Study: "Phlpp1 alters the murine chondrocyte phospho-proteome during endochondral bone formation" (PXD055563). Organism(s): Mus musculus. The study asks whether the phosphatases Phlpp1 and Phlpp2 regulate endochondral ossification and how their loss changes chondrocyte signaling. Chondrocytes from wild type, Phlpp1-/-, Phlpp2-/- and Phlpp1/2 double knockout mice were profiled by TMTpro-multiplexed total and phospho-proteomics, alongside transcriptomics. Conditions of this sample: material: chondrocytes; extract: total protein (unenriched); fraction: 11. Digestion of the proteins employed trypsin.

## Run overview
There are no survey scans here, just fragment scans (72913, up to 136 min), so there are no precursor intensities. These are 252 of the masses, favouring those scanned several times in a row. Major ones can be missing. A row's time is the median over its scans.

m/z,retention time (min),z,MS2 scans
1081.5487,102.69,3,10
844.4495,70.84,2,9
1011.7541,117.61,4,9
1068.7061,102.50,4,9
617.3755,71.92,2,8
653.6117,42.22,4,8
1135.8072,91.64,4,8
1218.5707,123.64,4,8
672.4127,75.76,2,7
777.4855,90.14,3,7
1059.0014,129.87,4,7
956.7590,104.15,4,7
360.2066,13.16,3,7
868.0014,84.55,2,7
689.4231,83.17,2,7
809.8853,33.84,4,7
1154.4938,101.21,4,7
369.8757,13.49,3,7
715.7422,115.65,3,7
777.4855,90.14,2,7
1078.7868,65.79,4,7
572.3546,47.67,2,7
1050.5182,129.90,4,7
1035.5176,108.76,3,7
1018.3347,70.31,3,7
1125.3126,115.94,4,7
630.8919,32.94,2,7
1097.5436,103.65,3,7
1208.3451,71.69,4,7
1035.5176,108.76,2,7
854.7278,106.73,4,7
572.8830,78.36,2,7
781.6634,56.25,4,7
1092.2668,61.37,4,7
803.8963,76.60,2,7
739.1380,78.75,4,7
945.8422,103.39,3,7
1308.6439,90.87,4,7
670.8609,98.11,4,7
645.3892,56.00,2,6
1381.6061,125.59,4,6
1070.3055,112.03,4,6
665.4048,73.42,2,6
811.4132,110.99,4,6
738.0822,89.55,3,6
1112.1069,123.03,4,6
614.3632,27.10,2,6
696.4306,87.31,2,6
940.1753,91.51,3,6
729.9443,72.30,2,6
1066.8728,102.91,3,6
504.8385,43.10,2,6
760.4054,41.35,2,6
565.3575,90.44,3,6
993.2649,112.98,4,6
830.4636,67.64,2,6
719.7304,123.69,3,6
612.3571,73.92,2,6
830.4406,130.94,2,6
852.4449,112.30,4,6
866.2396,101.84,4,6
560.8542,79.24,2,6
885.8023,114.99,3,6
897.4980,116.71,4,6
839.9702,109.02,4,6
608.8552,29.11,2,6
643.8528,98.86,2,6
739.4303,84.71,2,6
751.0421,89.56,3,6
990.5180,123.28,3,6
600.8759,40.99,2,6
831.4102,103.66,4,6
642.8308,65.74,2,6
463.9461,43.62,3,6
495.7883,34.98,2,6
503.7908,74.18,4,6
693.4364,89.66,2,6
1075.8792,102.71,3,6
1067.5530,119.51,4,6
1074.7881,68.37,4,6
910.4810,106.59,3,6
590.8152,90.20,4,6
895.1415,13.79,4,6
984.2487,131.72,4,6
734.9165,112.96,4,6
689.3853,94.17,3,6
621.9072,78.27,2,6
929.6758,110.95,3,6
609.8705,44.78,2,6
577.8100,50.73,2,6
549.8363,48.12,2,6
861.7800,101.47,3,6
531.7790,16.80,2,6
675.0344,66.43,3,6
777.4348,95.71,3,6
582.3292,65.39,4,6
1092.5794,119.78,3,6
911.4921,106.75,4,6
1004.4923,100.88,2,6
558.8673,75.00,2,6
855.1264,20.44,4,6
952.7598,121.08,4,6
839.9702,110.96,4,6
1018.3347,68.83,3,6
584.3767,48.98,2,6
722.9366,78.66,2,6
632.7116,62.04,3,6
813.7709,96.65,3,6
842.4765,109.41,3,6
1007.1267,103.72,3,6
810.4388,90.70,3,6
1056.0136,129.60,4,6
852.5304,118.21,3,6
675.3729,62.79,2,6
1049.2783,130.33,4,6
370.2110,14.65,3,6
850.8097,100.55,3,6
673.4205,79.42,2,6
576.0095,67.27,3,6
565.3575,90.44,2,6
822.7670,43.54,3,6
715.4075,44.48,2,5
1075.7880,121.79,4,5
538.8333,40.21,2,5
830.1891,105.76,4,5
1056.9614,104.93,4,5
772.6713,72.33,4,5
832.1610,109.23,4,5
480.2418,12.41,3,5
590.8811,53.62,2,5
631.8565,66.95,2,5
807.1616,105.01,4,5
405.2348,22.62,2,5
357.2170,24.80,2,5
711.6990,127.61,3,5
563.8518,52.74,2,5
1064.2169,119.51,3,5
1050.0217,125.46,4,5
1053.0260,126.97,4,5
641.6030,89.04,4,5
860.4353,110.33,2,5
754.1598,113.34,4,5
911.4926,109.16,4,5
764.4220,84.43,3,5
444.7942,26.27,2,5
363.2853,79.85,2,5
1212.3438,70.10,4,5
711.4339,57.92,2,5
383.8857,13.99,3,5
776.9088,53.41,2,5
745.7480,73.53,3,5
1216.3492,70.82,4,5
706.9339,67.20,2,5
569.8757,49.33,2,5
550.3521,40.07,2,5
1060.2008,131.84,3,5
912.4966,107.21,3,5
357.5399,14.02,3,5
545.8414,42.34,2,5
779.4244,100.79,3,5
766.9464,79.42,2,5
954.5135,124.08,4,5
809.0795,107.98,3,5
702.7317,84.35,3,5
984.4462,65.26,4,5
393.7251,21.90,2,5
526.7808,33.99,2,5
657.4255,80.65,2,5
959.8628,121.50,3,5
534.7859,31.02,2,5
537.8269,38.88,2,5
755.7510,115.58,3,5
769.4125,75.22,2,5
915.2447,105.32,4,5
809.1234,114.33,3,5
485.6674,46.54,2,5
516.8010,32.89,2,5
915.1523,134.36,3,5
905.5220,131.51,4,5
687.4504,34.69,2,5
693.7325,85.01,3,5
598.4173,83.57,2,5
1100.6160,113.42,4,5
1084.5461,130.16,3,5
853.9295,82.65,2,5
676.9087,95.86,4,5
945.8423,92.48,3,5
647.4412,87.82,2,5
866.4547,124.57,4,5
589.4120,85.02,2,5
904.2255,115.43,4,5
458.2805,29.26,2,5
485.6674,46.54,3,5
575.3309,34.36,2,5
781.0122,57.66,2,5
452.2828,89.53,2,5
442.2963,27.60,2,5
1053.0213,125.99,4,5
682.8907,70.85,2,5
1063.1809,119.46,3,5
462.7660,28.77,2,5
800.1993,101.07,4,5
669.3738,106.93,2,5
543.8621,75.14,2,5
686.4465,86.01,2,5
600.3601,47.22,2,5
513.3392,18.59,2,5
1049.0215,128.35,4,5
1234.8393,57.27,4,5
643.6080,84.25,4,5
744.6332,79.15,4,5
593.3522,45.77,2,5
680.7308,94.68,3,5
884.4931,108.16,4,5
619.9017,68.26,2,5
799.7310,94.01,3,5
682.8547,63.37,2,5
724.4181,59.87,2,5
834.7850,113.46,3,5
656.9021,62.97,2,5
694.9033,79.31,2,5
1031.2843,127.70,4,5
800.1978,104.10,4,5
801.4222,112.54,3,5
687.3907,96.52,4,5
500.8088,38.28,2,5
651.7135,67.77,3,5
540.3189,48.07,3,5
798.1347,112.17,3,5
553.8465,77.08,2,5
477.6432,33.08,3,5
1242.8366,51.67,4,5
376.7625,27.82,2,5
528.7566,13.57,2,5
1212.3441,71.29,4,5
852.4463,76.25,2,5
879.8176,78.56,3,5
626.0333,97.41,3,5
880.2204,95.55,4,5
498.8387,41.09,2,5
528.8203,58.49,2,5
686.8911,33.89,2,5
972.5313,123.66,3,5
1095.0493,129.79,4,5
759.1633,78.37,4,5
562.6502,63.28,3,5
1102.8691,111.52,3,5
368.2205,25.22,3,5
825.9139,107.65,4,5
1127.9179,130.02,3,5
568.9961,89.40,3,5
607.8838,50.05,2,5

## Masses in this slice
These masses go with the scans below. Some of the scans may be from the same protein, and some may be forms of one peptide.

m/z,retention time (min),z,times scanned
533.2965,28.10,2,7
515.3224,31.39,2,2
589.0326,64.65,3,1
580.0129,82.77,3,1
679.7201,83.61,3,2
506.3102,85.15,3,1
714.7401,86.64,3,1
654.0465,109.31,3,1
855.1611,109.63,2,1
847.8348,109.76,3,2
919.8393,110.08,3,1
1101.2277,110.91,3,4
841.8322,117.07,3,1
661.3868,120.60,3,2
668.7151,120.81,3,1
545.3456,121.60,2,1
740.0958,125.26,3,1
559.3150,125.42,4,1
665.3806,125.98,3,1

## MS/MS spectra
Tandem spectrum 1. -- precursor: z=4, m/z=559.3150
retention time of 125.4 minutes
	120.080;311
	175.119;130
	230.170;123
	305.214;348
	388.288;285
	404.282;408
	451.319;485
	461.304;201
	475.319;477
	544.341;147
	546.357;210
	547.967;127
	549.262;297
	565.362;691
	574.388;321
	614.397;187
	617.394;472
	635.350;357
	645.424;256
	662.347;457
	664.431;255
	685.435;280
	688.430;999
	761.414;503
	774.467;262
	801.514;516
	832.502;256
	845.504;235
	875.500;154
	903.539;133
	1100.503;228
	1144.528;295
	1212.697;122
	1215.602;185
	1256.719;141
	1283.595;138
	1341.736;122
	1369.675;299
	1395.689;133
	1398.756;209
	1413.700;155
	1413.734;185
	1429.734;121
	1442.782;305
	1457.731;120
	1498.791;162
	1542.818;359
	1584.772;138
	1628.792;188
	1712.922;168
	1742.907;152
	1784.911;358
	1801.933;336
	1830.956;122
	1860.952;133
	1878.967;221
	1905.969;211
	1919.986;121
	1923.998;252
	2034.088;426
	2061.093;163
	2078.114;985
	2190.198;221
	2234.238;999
Top candidate: (tmtpro)-VAC(cam)ITEQVLTLVNK(tmtpro), carrying a calcium ion in place of two protons (+37.947 Da) at an undetermined site (prob. 90%)
Source protein: Dolichyl-diphosphooligosaccharide--protein glycosyltransferase subunit 1 (Rpn1, Q91YQ5)
Peak assignments: p = 2234.238, y2 = 565.362, y1 = 451.319, b2 = 475.319, b1 = 404.282, b3 = 635.350, tag ion = 305.214, b7 = 1144.528, y3 = 664.431, y12-NH3 = 1742.907, y13 = 1830.956, a10 = 1429.734, b10 = 1457.731

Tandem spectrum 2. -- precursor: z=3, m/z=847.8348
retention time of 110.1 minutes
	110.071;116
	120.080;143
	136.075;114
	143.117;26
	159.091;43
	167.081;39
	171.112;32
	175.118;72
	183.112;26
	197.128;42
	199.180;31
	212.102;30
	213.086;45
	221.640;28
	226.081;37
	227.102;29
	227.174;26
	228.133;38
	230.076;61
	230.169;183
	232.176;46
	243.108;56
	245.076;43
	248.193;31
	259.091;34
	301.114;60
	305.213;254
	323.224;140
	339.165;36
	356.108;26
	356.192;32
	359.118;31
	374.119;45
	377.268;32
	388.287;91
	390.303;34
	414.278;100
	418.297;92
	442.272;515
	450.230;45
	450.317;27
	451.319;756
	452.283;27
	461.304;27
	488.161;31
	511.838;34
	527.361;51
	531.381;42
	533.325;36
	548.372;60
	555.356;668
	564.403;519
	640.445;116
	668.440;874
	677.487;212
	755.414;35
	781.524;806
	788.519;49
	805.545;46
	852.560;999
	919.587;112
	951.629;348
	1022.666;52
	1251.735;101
Top candidate: (tmtpro)-HILLAVANDEELNQLLK(tmtpro) (prob. 99%)
Source protein: Core histone macro-H2A.1 (Macroh2a1, Q9QZQ8) (or a close relative)
Peak assignments: b5 = 852.560, b3 = 668.440, b4 = 781.524, y1 = 451.319, b2 = 555.356, y2 = 564.403, b1 = 442.272, b6 = 951.629, tag ion = 305.213, y3 = 677.487, immonium H = 110.071, a3 = 640.445, y5 = 919.587, b9 = 1251.735, a1 = 414.278, internal ND = 230.076, internal AND = 301.114, internal NQ = 243.108, b7 = 1022.666, a2 = 527.361, y4-NH3 = 788.519, y4 = 805.545, internal DEE = 374.119, internal DE = 245.076, internal LN = 228.133, b11++ = 755.414, internal EE = 259.091, b7++ = 511.838, internal LNQ = 356.192, internal AV = 171.112, internal IL-CO = 199.180, internal NDE = 359.118, internal NDEE = 488.161, b1++ = 221.640, internal AV-CO = 143.117, internal DEE-H2O = 356.108, internal IL = 227.174

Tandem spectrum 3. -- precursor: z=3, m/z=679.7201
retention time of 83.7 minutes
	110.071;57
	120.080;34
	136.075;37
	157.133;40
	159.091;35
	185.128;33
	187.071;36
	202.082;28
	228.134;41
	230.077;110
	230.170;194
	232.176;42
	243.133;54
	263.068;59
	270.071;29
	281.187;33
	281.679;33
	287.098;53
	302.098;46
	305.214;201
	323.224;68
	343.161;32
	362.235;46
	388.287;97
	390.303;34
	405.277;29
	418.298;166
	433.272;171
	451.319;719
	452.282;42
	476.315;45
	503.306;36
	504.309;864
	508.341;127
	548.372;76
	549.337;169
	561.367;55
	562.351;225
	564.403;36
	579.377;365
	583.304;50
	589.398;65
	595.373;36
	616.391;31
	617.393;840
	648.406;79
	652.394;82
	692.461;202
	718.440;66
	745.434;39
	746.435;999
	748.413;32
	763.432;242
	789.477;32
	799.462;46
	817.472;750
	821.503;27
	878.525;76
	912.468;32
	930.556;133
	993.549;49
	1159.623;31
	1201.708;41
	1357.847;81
Top candidate: (tmtpro)-GAAIEALNDGELQK(tmtpro) (prob. 99%)
Source protein: Hsc70-interacting protein (St13, Q99L47)
Peak assignments: b5 = 746.435, b3 = 504.309, b4 = 617.393, b6 = 817.472, y1 = 451.319, y2 = 579.377, y2-NH3 = 562.351, y3 = 692.461, tag ion = 305.214, b2 = 433.272, b7 = 930.556, internal ND = 230.077, y5 = 878.525, a5 = 718.440, a4 = 589.398, y2-H2O = 561.367, internal IE = 243.133, internal NDG = 287.098, y6 = 993.549, internal DGE = 302.098, b1 = 362.235, b6-H2O = 799.462, a3 = 476.315, internal LN = 228.134, internal AI-CO = 157.133, internal GE = 187.071, y2-NH3++ = 281.679, internal AI = 185.128, internal LND = 343.161, a6 = 789.477, b9 = 1159.623, a2 = 405.277, internal ND-CO = 202.082, y4 = 821.503
Probable second peptide in the scan: (tmtpro)-IMVDM(ox)LDEDGSGK(tmtpro) (3+, m/z 678.68): y2 = 508.341, b2 = 549.337, y3 = 595.373, b3 = 648.406, y4 = 652.394, b4 = 763.432

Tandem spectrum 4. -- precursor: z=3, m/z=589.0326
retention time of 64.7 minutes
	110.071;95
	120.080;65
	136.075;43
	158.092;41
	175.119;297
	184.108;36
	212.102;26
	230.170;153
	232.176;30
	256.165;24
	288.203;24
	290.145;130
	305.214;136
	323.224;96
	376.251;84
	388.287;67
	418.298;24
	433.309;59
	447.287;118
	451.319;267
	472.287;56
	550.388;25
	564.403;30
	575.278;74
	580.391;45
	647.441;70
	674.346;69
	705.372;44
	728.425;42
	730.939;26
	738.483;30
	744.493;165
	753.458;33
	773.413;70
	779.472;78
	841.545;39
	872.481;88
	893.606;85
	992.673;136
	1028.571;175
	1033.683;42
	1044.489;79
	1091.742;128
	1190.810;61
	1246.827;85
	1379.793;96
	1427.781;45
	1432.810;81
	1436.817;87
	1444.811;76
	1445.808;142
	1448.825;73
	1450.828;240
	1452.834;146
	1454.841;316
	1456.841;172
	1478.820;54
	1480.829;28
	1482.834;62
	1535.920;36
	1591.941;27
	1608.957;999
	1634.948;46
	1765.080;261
Top candidate: (tmtpro)-K(tmtpro)GVVVVGVEDR (prob. 99%)
Source protein: Translational activator of cytochrome c oxidase 1 (Taco1, Q8K0Z7)
Peak assignments: y1 = 175.119, p = 1765.080, y10 = 1028.571, b4 = 992.673, tag ion = 305.214, y2 = 290.145, b5 = 1091.742, y8 = 872.481, b3 = 893.606, y5 = 575.278, y7 = 773.413, y6 = 674.346, b6 = 1190.810, y1-NH3 = 158.092, internal GVV = 256.165

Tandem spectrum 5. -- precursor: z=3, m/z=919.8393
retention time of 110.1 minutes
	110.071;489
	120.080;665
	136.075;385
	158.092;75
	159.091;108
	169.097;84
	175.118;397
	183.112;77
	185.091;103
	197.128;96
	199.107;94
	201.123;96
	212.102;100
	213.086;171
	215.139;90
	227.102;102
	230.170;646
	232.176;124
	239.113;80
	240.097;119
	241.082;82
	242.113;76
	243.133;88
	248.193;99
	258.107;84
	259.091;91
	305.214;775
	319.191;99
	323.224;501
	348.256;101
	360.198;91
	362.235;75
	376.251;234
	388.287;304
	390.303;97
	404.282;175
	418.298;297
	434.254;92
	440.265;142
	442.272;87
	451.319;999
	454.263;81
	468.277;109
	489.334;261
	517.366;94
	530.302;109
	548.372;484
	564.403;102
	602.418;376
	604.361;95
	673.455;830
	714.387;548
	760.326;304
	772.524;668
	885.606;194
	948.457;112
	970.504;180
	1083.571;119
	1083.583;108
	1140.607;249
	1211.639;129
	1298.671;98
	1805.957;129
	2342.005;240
Top candidate: (tmtpro)-AIIAVLSTEEQSAGLQQPSGIGQR (prob. 99%)
Source protein: 3'-5' RNA helicase YTHDC2 (Ythdc2, B2RR83)
Peak assignments: b4 = 673.455, tag ion = 305.214, b5 = 772.524, y7 = 714.387, y1 = 175.118, b3 = 602.418, b2 = 489.334, y11 = 1140.607, b1 = 376.251, b6 = 885.606, y9 = 970.504, y12 = 1211.639, y5 = 530.302, y10 = 1083.583, a1 = 348.256, y13 = 1298.671, y3 = 360.198, internal PSG = 242.113, y1-NH3 = 158.092

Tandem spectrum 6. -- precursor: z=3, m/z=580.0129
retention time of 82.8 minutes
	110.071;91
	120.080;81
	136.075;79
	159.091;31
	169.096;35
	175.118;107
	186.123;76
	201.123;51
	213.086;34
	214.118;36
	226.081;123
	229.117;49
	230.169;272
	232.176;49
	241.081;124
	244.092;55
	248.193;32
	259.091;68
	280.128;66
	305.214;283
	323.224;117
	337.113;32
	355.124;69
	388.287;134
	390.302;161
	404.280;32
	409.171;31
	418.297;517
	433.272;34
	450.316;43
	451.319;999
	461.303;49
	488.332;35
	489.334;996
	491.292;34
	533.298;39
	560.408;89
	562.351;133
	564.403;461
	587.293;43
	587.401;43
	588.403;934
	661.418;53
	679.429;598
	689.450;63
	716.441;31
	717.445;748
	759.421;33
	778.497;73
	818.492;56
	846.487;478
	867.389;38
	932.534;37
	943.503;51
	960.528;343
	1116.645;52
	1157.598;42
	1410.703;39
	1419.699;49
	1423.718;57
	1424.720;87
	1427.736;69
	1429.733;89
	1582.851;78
Top candidate: (tmtpro)-IAVEENVDLK(tmtpro) (prob. 99%)
Source protein: Dolichyl-diphosphooligosaccharide--protein glycosyltransferase subunit 1 (Rpn1, Q91YQ5)
Peak assignments: y1 = 451.319, b2 = 489.334, b3 = 588.403, b4 = 717.445, y3 = 679.429, b1 = 418.297, b5 = 846.487, y2 = 564.403, b6 = 960.528, tag ion = 305.214, a1 = 390.302, internal EE-H2O = 241.081, internal EN-H2O = 226.081, a3 = 560.408, internal NV-CO = 186.123, y4 = 778.497, internal EE = 259.091, a4 = 689.450, a5 = 818.492, internal EN = 244.092, y3-H2O = 661.418, b6-NH3 = 943.503, internal VE-CO = 201.123, internal VE = 229.117, b8-NH3 = 1157.598, a6 = 932.534, internal NV = 214.118

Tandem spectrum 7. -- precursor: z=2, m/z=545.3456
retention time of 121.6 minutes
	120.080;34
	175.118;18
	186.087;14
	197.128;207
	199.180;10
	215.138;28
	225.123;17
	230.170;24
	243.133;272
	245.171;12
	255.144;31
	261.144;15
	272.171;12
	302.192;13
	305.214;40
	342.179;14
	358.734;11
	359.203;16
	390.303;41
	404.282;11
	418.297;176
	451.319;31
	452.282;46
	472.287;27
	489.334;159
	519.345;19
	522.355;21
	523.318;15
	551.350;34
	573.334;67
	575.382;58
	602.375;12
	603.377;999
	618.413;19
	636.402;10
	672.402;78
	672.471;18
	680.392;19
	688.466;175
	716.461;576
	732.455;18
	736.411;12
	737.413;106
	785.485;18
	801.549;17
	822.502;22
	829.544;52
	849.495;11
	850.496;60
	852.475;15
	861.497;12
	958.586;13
Top candidate: (tmtpro)-LANILEL (prob. 90%) / (tmtpro)-LANLIEI (prob. 5%)
Mass alone cannot separate the I and L versions.
Source protein: Translational activator of cytochrome c oxidase 1 (Taco1, Q8K0Z7) (or a close relative)
Peak assignments under the best match: b3 = 603.377, b4 = 716.461, y2-H2O = 243.133, b1 = 418.297, a4 = 688.466, b2 = 489.334, a3 = 575.382, b5 = 829.544, a1 = 390.303, tag ion = 305.214, a5 = 801.549, y2 = 261.144, internal AN = 186.087, b6 = 958.586
Probable second peptide in the scan: (tmtpro)-FVEGLIVTLSPR (3+, m/z 545.66): y1 = 175.118, y2 = 272.171, y3 = 359.203, y4 = 472.287, b2 = 551.350, y5 = 573.334, y6 = 672.402, b3 = 680.392, b4 = 737.413, y7 = 785.485, b5 = 850.496

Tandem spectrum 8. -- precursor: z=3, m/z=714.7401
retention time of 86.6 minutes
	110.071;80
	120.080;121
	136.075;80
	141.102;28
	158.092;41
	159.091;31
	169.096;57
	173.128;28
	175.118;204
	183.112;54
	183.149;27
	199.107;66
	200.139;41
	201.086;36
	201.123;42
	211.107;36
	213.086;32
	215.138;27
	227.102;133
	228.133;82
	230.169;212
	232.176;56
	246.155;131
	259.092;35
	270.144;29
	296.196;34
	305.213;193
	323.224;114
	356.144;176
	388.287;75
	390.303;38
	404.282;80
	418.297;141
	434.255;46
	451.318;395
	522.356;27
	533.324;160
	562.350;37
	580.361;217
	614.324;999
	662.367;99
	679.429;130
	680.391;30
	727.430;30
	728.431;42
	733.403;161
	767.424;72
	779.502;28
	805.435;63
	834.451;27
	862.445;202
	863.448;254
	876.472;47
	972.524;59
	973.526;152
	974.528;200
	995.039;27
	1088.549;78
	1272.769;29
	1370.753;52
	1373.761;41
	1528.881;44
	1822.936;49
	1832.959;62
Top candidate: (tmtpro)-LDFSITK(tmtpro)DPAAEAR (prob. 90%)
Source protein: Dolichyl-diphosphooligosaccharide--protein glycosyltransferase subunit 1 (Rpn1, Q91YQ5)
Peak assignments: y6 = 614.324, y1 = 175.118, tag ion = 305.213, b2 = 533.324, b1 = 418.297, y2 = 246.155, immonium F = 120.080, b4 = 767.424, b8 = 1528.881, y1-NH3 = 158.092, a1 = 390.303, b3 = 680.391
Probable second peptide in the scan: (tmtpro)-VEEAEPEEFVVEK(tmtpro) (3+, m/z 714.72): y1 = 451.318, y2 = 580.361, b3 = 662.367, y3 = 679.429, b4 = 733.403, b5 = 862.445

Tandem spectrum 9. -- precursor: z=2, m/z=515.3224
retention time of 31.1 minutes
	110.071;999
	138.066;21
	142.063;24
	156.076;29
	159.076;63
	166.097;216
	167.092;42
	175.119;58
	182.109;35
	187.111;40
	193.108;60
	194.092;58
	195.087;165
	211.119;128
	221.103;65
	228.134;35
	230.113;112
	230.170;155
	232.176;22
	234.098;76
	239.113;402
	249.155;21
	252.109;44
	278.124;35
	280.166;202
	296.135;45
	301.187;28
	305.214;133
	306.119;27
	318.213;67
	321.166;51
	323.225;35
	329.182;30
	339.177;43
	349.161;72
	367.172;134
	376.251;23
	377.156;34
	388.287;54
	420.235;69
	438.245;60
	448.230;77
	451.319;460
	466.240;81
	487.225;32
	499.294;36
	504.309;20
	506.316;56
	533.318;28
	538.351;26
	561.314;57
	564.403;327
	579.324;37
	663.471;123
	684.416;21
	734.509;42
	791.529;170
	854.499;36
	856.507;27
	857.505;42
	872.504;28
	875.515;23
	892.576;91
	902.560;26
Top candidate: HTGAVLK(tmtpro) (prob. 99%)
Source protein: Dolichyl-diphosphooligosaccharide--protein glycosyltransferase subunit 1 (Rpn1, Q91YQ5)
Peak assignments: immonium H = 110.071, y1 = 451.319, b2 = 239.113, y2 = 564.403, y5 = 791.529, b4 = 367.172, tag ion = 305.214, a2 = 211.119, y3 = 663.471, internal TGA = 230.113, y6 = 892.576, b5 = 466.240, b5-H2O = 448.230, b4-H2O = 349.161, b2-H2O = 221.103, internal TG = 159.076, a5 = 438.245, b6-H2O = 561.314, p-H2O++ = 506.316, b3 = 296.135, a4 = 339.177, y4 = 734.509, b6 = 579.324, internal GAV = 228.134, b3-H2O = 278.124, internal TGAV = 329.182

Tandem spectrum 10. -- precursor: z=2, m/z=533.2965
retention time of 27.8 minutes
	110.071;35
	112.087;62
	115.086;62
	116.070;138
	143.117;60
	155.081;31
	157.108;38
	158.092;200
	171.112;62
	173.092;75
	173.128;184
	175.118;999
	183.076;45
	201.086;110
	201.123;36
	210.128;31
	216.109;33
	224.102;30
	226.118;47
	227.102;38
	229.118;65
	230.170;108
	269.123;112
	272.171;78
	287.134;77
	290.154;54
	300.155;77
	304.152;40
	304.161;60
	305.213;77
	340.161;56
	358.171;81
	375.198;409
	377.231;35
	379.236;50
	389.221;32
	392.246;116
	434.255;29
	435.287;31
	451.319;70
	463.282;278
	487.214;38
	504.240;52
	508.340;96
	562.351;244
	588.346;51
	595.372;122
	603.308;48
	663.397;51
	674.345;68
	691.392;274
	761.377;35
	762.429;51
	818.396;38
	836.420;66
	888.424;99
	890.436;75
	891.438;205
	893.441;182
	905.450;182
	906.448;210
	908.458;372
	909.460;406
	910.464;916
Top candidate: (tmtpro)-SAVEAER (prob. 99%)
Source protein: Dolichyl-diphosphooligosaccharide--protein glycosyltransferase subunit 1 (Rpn1, Q91YQ5)
Peak assignments: y1 = 175.118, y3 = 375.198, b2 = 463.282, b4 = 691.392, b3 = 562.351, y1-NH3 = 158.092, b1 = 392.246, y3-NH3 = 358.171, tag ion = 305.213, y2-NH3 = 287.134, internal AVE = 300.155, y6 = 674.345, immonium R-NH3 = 112.087, y2 = 304.161, y4 = 504.240, a4 = 663.397, b5 = 762.429, y5 = 603.308, y1-H2O = 157.108, y4-NH3 = 487.214, a2 = 435.287

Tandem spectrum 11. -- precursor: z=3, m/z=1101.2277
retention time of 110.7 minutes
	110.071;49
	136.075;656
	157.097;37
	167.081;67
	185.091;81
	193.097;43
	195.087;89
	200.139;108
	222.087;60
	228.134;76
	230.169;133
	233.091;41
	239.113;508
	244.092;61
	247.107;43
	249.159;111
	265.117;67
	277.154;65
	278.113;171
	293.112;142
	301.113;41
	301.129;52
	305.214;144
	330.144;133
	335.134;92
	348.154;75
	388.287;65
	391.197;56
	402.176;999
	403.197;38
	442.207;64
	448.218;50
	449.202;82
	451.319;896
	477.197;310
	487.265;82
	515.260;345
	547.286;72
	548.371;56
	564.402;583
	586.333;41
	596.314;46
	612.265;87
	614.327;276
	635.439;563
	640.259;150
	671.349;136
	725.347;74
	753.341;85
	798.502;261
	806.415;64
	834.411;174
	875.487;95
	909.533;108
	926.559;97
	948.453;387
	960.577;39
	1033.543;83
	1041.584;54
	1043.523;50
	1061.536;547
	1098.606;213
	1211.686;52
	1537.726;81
Top candidate: THYIVGYNLPSYEYLYNLGDQYALK(tmtpro) (prob. 99%)
Source protein: Dolichyl-diphosphooligosaccharide--protein glycosyltransferase subunit 1 (Rpn1, Q91YQ5)
Peak assignments: b3 = 402.176, y1 = 451.319, immonium Y = 136.075, y2 = 564.402, y3 = 635.439, b9 = 1061.536, b2 = 239.113, b8 = 948.453, b4 = 515.260, internal PSYE = 477.197, b5 = 614.327, y4 = 798.502, y7 = 1098.606, b7 = 834.411, internal YN = 278.113, internal PSYEY = 640.259, tag ion = 305.214, internal YE = 293.112, b6 = 671.349, internal PSY-H2O = 330.144, internal YI-CO = 249.159, y5-NH3 = 909.533, internal NL-CO = 200.139, y5 = 926.559, internal GYN = 335.134, internal PSYEYL = 753.341, a9 = 1033.543, a4 = 487.265, b13 = 1537.726, internal PS = 185.091, internal NL = 228.134, internal PSY = 348.154, internal YE-CO = 265.117, internal PS-H2O = 167.081, internal YI = 277.154, a7 = 806.415, internal DQ = 244.092, internal YNL = 391.197, y6 = 1041.584, y8 = 1211.686, internal HY = 301.129, internal GYNL = 448.218, b9-H2O = 1043.523, immonium H = 110.071, b5-H2O = 596.314, internal GDQ = 301.113, a5 = 586.333, internal VG = 157.097

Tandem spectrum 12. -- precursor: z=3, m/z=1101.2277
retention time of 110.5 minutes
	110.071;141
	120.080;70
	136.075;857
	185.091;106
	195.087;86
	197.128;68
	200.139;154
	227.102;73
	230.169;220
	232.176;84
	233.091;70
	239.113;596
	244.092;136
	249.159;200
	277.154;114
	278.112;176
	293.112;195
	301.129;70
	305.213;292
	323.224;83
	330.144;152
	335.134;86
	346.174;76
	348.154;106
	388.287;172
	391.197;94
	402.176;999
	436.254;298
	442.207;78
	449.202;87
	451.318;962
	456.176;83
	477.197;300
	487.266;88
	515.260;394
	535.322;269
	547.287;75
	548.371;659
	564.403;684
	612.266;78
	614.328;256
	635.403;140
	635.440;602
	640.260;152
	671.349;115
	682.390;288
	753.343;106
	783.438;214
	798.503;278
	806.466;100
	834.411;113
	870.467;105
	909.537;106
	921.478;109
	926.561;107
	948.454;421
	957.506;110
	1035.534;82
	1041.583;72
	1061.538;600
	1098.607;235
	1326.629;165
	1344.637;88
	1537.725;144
Same precursor as scan 11 and at about the same time. Shared peaks include that scan's b13, y1, y2, y3, y4, y5, y6 and y7.
Top candidate: THYIVGYNLPSYEYLYNLGDQYALK(tmtpro) (prob. 99%)
Source protein: Dolichyl-diphosphooligosaccharide--protein glycosyltransferase subunit 1 (Rpn1, Q91YQ5)
Peak assignments: b3 = 402.176, y1 = 451.318, immonium Y = 136.075, y2 = 564.403, y3 = 635.440, b9 = 1061.538, b2 = 239.113, b8 = 948.454, b4 = 515.260, internal PSYE = 477.197, tag ion = 305.213, y4 = 798.503, b5 = 614.328, y7 = 1098.607, internal YI-CO = 249.159, internal YE = 293.112, internal YN = 278.112, internal PSYEY = 640.260, internal PSY-H2O = 330.144, b13 = 1537.725, immonium H = 110.071, internal DQ = 244.092, b6 = 671.349, internal YI = 277.154, b7 = 834.411, y5 = 926.561, internal PS = 185.091, internal PSYEYL = 753.343, y5-NH3 = 909.537, internal PSY = 348.154, internal YNL = 391.197, a4 = 487.266, internal GYN = 335.134, internal YEY = 456.176, y6 = 1041.583, internal HY = 301.129

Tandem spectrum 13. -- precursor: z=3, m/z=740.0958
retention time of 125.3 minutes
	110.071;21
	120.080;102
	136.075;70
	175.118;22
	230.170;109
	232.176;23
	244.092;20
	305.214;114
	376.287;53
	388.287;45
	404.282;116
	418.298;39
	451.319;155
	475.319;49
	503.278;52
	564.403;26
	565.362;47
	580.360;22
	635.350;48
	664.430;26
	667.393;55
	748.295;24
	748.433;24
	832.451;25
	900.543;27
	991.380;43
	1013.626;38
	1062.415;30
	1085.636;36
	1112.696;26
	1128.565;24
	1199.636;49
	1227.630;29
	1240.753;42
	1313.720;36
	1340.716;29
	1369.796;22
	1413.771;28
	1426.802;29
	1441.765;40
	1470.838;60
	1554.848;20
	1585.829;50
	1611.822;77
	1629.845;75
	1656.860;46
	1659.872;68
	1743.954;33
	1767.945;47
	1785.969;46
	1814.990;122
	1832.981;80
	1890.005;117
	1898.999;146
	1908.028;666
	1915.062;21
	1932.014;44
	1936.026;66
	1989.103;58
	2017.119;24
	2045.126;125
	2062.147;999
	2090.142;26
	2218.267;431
Compared with scan 1, the neutral mass is about 15.97 Da lighter. The peaks in common include scan 1's b1, b2, b3, y1, y2 and y3. Shifted by that mass: scan 1's b7 to 1128.565, b10 to 1441.765, y13 to 1814.990.
Top candidate: (tmtpro)-VAC(cam)ITEQVLTLVNK(tmtpro), carrying a sodium ion in place of a proton (+21.982 Da) at an undetermined site (prob. 90%)
Source protein: Dolichyl-diphosphooligosaccharide--protein glycosyltransferase subunit 1 (Rpn1, Q91YQ5)
Peak assignments: p = 2218.267, y1 = 451.319, y13 = 1814.990, b1 = 404.282, tag ion = 305.214, y10 = 1470.838, a1 = 376.287, b2 = 475.319, a8 = 1199.636, b3 = 635.350, y2 = 565.362, b13 = 1767.945, b10 = 1441.765, y12 = 1743.954, b9 = 1340.716, b8 = 1227.630, a10 = 1413.771, y3 = 664.430, b7 = 1128.565, b4 = 748.433, y9 = 1369.796, b11 = 1554.848

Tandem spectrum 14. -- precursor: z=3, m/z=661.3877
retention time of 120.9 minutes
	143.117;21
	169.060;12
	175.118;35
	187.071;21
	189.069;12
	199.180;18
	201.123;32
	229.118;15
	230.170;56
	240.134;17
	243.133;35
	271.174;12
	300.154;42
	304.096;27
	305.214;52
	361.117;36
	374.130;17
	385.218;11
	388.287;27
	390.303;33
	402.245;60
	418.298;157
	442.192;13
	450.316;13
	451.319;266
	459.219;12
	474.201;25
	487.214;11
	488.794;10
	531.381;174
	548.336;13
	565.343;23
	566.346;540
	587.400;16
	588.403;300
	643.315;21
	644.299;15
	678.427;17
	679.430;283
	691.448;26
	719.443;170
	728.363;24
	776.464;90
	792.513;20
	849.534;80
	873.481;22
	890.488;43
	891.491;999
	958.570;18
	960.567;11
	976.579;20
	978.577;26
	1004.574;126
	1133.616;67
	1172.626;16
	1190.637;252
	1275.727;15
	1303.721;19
Top candidate: (tmtpro)-LLGMGDIEGLIDK(tmtpro) (prob. 99%)
Source protein: Signal recognition particle subunit SRP54 (Srp54, P14576)
Peak assignments: b6 = 891.491, y2 = 566.346, b3 = 588.403, y3 = 679.430, y1 = 451.319, b9 = 1190.637, b2 = 531.381, b4 = 719.443, b1 = 418.298, b7 = 1004.574, b5 = 776.464, y5 = 849.534, b8 = 1133.616, tag ion = 305.214, internal IEG = 300.154, internal GMGD = 361.117, internal IE = 243.133, a1 = 390.303, internal DI-CO = 201.123, internal MGD = 304.096, a4 = 691.448, y6 = 978.577, b6-H2O = 873.481, internal EG = 187.071, a7 = 976.579, y4 = 792.513, b10 = 1303.721, b9-H2O = 1172.626, a10 = 1275.727, internal DI = 229.118, y2-H2O = 548.336, internal GM = 189.069, internal EG-H2O = 169.060, y6-H2O = 960.567

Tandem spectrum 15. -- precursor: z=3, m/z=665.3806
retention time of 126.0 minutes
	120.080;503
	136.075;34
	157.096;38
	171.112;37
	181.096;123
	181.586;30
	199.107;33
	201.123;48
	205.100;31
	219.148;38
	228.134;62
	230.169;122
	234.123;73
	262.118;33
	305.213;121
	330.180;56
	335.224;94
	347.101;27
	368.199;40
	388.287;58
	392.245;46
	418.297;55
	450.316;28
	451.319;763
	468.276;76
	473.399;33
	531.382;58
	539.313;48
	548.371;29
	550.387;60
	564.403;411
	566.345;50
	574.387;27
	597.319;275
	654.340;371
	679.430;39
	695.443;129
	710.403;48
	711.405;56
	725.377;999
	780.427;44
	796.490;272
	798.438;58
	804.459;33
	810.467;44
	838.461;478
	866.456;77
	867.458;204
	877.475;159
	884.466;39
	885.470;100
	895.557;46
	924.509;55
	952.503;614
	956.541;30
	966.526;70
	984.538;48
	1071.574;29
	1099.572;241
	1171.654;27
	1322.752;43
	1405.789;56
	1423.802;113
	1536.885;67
Top candidate: (tmtpro)-SFDALNFVTMLK(tmtpro) (prob. 99%)
Source protein: 3'-5' RNA helicase YTHDC2 (Ythdc2, B2RR83)
Peak assignments: b4 = 725.377, y1 = 451.319, b6 = 952.503, immonium F = 120.080, b5 = 838.461, y2 = 564.403, b3 = 654.340, y4 = 796.490, b7 = 1099.572, y3 = 695.443, tag ion = 305.213, internal NF-CO = 234.123, internal LN = 228.134, a6 = 924.509, b2 = 539.313, internal VT = 201.123, b1 = 392.245, y5 = 895.557, a5 = 810.467, internal NF = 262.118, a7 = 1071.574

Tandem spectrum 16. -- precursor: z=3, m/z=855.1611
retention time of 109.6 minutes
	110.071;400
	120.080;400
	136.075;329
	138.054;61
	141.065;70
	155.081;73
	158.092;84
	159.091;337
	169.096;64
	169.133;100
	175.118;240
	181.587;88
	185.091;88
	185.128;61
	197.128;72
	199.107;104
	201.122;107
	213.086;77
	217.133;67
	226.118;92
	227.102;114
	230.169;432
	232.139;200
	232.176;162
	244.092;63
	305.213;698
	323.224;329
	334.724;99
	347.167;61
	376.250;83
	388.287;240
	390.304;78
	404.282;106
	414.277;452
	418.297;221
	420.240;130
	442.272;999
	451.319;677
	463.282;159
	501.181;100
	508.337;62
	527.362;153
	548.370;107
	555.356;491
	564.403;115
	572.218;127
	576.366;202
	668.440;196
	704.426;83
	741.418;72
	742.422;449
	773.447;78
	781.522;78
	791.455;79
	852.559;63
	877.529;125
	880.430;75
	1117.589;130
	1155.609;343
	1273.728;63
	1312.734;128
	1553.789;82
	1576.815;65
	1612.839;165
Relative to scan 2, this peptide measures about 21.98 Da heavier. Recurring here: that scan's b1, b2, b3, b4, b5, y1 and y2. Moved by the same mass: that scan's b9 to 1273.728.
Top candidate: (tmtpro)-HILLAVANDEELNQLLK(tmtpro) plus a sodium ion in place of a proton (+21.982 Da), site not determined (prob. 90%)
Source protein: Core histone macro-H2A.1 (Macroh2a1, Q9QZQ8) (or a close relative)
Peak assignments: b1 = 442.272, tag ion = 305.213, y1 = 451.319, b2 = 555.356, a1 = 414.277, immonium H = 110.071, b3 = 668.440, y11 = 1612.839, a2 = 527.362, y2 = 564.403, b3++ = 334.724, b4 = 781.522, b5 = 852.559, b9 = 1273.728

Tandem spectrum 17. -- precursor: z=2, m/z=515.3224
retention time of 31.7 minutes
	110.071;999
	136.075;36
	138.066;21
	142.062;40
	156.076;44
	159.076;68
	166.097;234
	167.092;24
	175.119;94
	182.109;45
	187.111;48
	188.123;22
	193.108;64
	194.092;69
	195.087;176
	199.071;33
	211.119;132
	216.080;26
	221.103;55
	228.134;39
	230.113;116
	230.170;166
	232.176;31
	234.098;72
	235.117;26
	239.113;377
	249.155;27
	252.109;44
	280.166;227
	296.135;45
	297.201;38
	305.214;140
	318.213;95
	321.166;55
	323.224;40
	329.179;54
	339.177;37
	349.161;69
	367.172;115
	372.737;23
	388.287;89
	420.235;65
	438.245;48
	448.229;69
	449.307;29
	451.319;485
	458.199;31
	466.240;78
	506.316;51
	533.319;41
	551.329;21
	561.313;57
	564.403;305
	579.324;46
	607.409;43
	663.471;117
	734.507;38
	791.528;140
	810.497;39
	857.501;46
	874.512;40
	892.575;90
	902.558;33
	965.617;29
Same precursor as scan 9. The peaks in common include scan 9's b5, b6, y1, y2, y3, y4, y5 and y6.
Top candidate: HTGAVLK(tmtpro) (prob. 99%)
Source protein: Dolichyl-diphosphooligosaccharide--protein glycosyltransferase subunit 1 (Rpn1, Q91YQ5)
Peak assignments: immonium H = 110.071, y1 = 451.319, b2 = 239.113, y2 = 564.403, y5 = 791.528, tag ion = 305.214, a2 = 211.119, y3 = 663.471, internal TGA = 230.113, b4 = 367.172, y6 = 892.575, b5 = 466.240, b5-H2O = 448.229, b4-H2O = 349.161, internal TG = 159.076, b6-H2O = 561.313, b2-H2O = 221.103, internal TGAV = 329.179, p-H2O++ = 506.316, a5 = 438.245, b6 = 579.324, b3 = 296.135, internal GAV = 228.134, y4 = 734.507, a4 = 339.177, a6 = 551.329

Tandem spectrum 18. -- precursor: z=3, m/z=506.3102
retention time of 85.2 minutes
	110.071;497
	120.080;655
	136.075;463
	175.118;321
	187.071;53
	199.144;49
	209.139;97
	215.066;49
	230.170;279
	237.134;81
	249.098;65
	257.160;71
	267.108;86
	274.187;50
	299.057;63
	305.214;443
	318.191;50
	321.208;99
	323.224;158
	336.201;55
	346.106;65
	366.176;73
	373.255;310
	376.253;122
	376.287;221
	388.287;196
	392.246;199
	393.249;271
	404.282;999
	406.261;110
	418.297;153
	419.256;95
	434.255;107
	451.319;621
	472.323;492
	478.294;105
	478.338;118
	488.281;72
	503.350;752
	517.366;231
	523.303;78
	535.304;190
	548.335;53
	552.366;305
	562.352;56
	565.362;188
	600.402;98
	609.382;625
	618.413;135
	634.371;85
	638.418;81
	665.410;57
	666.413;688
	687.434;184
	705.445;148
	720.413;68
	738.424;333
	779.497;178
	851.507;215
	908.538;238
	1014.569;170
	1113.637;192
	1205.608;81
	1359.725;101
Top candidate: (tmtpro)-VVYLEHVVVR (prob. 99%)
Source protein: Proprotein convertase subtilisin/kexin type 6 (Pcsk6, F6XJP7)
Peak assignments: b1 = 404.282, b2 = 503.350, b3 = 666.413, y5 = 609.382, immonium H = 110.071, y4 = 472.323, immonium Y = 136.075, tag ion = 305.214, y6 = 738.424, y1 = 175.118, y3 = 373.255, b5 = 908.538, a1 = 376.287, y7 = 851.507, y9 = 1113.637, b4 = 779.497, y8 = 1014.569, internal HV-CO = 209.139, internal EH = 267.108, a3 = 638.418, internal HV = 237.134, b6++ = 523.303, internal EHV = 366.176, y2-NH3 = 257.160, y6-H2O = 720.413, internal EH-H2O = 249.098, internal HVV = 336.201, y2 = 274.187, internal VV = 199.144

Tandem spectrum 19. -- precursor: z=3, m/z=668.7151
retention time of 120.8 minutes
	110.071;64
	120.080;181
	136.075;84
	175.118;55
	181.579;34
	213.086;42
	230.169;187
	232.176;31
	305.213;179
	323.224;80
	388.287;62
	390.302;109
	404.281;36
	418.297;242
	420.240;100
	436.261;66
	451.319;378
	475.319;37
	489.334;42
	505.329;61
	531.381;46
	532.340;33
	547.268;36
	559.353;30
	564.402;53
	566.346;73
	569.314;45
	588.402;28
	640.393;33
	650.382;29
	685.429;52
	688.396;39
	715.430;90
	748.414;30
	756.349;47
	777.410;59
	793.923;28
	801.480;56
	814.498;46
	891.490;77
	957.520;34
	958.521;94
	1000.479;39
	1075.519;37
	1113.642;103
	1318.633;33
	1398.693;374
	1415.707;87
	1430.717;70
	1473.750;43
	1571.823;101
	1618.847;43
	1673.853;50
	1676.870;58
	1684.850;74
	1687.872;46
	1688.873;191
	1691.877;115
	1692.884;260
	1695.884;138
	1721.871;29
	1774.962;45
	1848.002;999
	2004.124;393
Top candidate: no peptide assigned

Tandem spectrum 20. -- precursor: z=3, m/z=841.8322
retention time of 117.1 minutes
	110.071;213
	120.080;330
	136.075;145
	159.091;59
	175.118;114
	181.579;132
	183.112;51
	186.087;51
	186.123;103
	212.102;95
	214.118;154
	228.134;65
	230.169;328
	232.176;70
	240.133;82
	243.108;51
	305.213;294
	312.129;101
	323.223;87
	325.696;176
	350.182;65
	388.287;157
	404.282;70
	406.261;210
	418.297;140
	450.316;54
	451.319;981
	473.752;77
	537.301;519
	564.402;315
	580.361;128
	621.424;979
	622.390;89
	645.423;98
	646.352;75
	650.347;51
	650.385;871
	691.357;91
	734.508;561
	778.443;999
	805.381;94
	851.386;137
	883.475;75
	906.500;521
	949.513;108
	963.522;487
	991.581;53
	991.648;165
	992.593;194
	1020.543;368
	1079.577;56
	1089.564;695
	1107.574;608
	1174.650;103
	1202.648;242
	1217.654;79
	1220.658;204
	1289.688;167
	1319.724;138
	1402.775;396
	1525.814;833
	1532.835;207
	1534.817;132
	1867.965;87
Top candidate: (tmtpro)-TMIQQGGSIVNVGSIIGLK(tmtpro) (prob. 99%)
Source protein: 3-oxoacyl-[acyl-carrier-protein] reductase (Cbr4, Q91VT4)
Peak assignments: b4 = 778.443, y1 = 451.319, y3 = 621.424, b3 = 650.385, b8-H2O = 1089.564, b8 = 1107.574, y4 = 734.508, b5 = 906.500, b2 = 537.301, b6 = 963.522, b7 = 1020.543, y2 = 564.402, tag ion = 305.213, b9-H2O = 1202.648, b1 = 406.261, b12 = 1532.835, b9 = 1220.658, y7 = 991.648, internal VN = 214.118, b10 = 1319.724, internal VN-CO = 186.123, a3 = 622.390, a8 = 1079.577, internal QG = 186.087, internal QGG = 243.108

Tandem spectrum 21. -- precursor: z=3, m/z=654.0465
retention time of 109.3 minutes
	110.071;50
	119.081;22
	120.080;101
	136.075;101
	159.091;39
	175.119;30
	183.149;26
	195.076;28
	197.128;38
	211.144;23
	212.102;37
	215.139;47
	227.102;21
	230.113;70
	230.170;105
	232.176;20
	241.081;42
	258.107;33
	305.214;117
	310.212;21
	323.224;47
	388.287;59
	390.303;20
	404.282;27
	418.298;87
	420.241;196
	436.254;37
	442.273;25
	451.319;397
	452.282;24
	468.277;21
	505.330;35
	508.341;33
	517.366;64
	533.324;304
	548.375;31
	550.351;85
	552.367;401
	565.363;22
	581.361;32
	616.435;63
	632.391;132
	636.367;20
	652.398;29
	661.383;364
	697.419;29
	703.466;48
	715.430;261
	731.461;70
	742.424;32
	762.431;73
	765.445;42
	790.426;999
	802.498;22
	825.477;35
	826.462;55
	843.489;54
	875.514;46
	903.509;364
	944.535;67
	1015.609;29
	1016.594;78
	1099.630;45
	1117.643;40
Top candidate: (tmtpro)-DIQELLTQYTK(tmtpro) (prob. 99%)
Source protein: a variant or close relative of Signal recognition particle subunit SRP54 (Srp54, P14576)
Peak assignments: b4 = 790.426, y2 = 552.367, y1 = 451.319, b3 = 661.383, b5 = 903.509, b2 = 533.324, y3 = 715.430, b1 = 420.241, tag ion = 305.214, immonium Y = 136.075, b6 = 1016.594, y10-NH3++ = 762.431, internal TQ = 230.113, y5 = 944.535, y4-NH3 = 826.462, y4 = 843.489, internal LT = 215.139, a5 = 875.514, b7-H2O = 1099.630, b7 = 1117.643, internal LT-H2O = 197.128, internal TQ-H2O = 212.102, y4-H2O = 825.477, a2 = 505.330, internal QE = 258.107, y3-H2O = 697.419

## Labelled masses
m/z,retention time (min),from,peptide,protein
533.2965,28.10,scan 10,(tmtpro)-SAVEAER,Rpn1
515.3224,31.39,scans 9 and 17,HTGAVLK(tmtpro),Rpn1
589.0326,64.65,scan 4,(tmtpro)-K(tmtpro)GVVVVGVEDR,Taco1
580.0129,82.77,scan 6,(tmtpro)-IAVEENVDLK(tmtpro),Rpn1
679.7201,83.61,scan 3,(tmtpro)-GAAIEALNDGELQK(tmtpro),St13
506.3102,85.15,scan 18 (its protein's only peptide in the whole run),(tmtpro)-VVYLEHVVVR,Pcsk6 (rests on one peptide)
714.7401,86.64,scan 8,(tmtpro)-LDFSITK(tmtpro)DPAAEAR,Rpn1
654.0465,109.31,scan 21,(tmtpro)-DIQELLTQYTK(tmtpro),a variant or close relative of Srp54
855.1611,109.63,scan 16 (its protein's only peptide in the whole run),"(tmtpro)-HILLAVANDEELNQLLK(tmtpro) and a sodium ion in place of a proton (+21.982 Da), position not fixed by the fragments",Macroh2a1 (or a close relative) (rests on one peptide)
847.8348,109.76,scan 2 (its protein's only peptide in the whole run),(tmtpro)-HILLAVANDEELNQLLK(tmtpro),Macroh2a1 (or a close relative) (rests on one peptide)
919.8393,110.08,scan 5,(tmtpro)-AIIAVLSTEEQSAGLQQPSGIGQR,Ythdc2
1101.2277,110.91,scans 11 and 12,THYIVGYNLPSYEYLYNLGDQYALK(tmtpro),Rpn1
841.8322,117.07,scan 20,(tmtpro)-TMIQQGGSIVNVGSIIGLK(tmtpro),Cbr4
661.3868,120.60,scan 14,(tmtpro)-LLGMGDIEGLIDK(tmtpro),Srp54
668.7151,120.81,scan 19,unknown,-
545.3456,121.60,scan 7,(tmtpro)-LANILEL,Taco1 (or a close relative)
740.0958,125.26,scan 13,(tmtpro)-VAC(cam)ITEQVLTLVNK(tmtpro) with a sodium ion in place of a proton (+21.982 Da) (unlocalised),Rpn1
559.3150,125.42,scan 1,(tmtpro)-VAC(cam)ITEQVLTLVNK(tmtpro) + a calcium ion in place of two protons (+37.947 Da) (site open),Rpn1
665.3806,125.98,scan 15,(tmtpro)-SFDALNFVTMLK(tmtpro),Ythdc2

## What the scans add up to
- Scans 1, 6, 8, 9, 10, 11, 12, 13 and 17: 6 peptides of Dolichyl-diphosphooligosaccharide--protein glycosyltransferase subunit 1 (Rpn1, Q91YQ5). These scans cover residues 243-259, 329-353, 460-473, 476-489 and 566-572 of its 608 residues.
- Scans 4 and 7: 2 peptides of Translational activator of cytochrome c oxidase 1 (Taco1, Q8K0Z7). These scans cover residues 102-108 and 183-193 of its 294 residues. 1 of the peptides could also come from a close relative.
- Scans 5 and 15: 2 peptides of 3'-5' RNA helicase YTHDC2 (Ythdc2, B2RR83). These scans cover residues 728-739 and 1170-1193 of its 1445 residues.
- Scans 14 and 21: 2 peptides of Signal recognition particle subunit SRP54 (Srp54, P14576) or of its close relatives.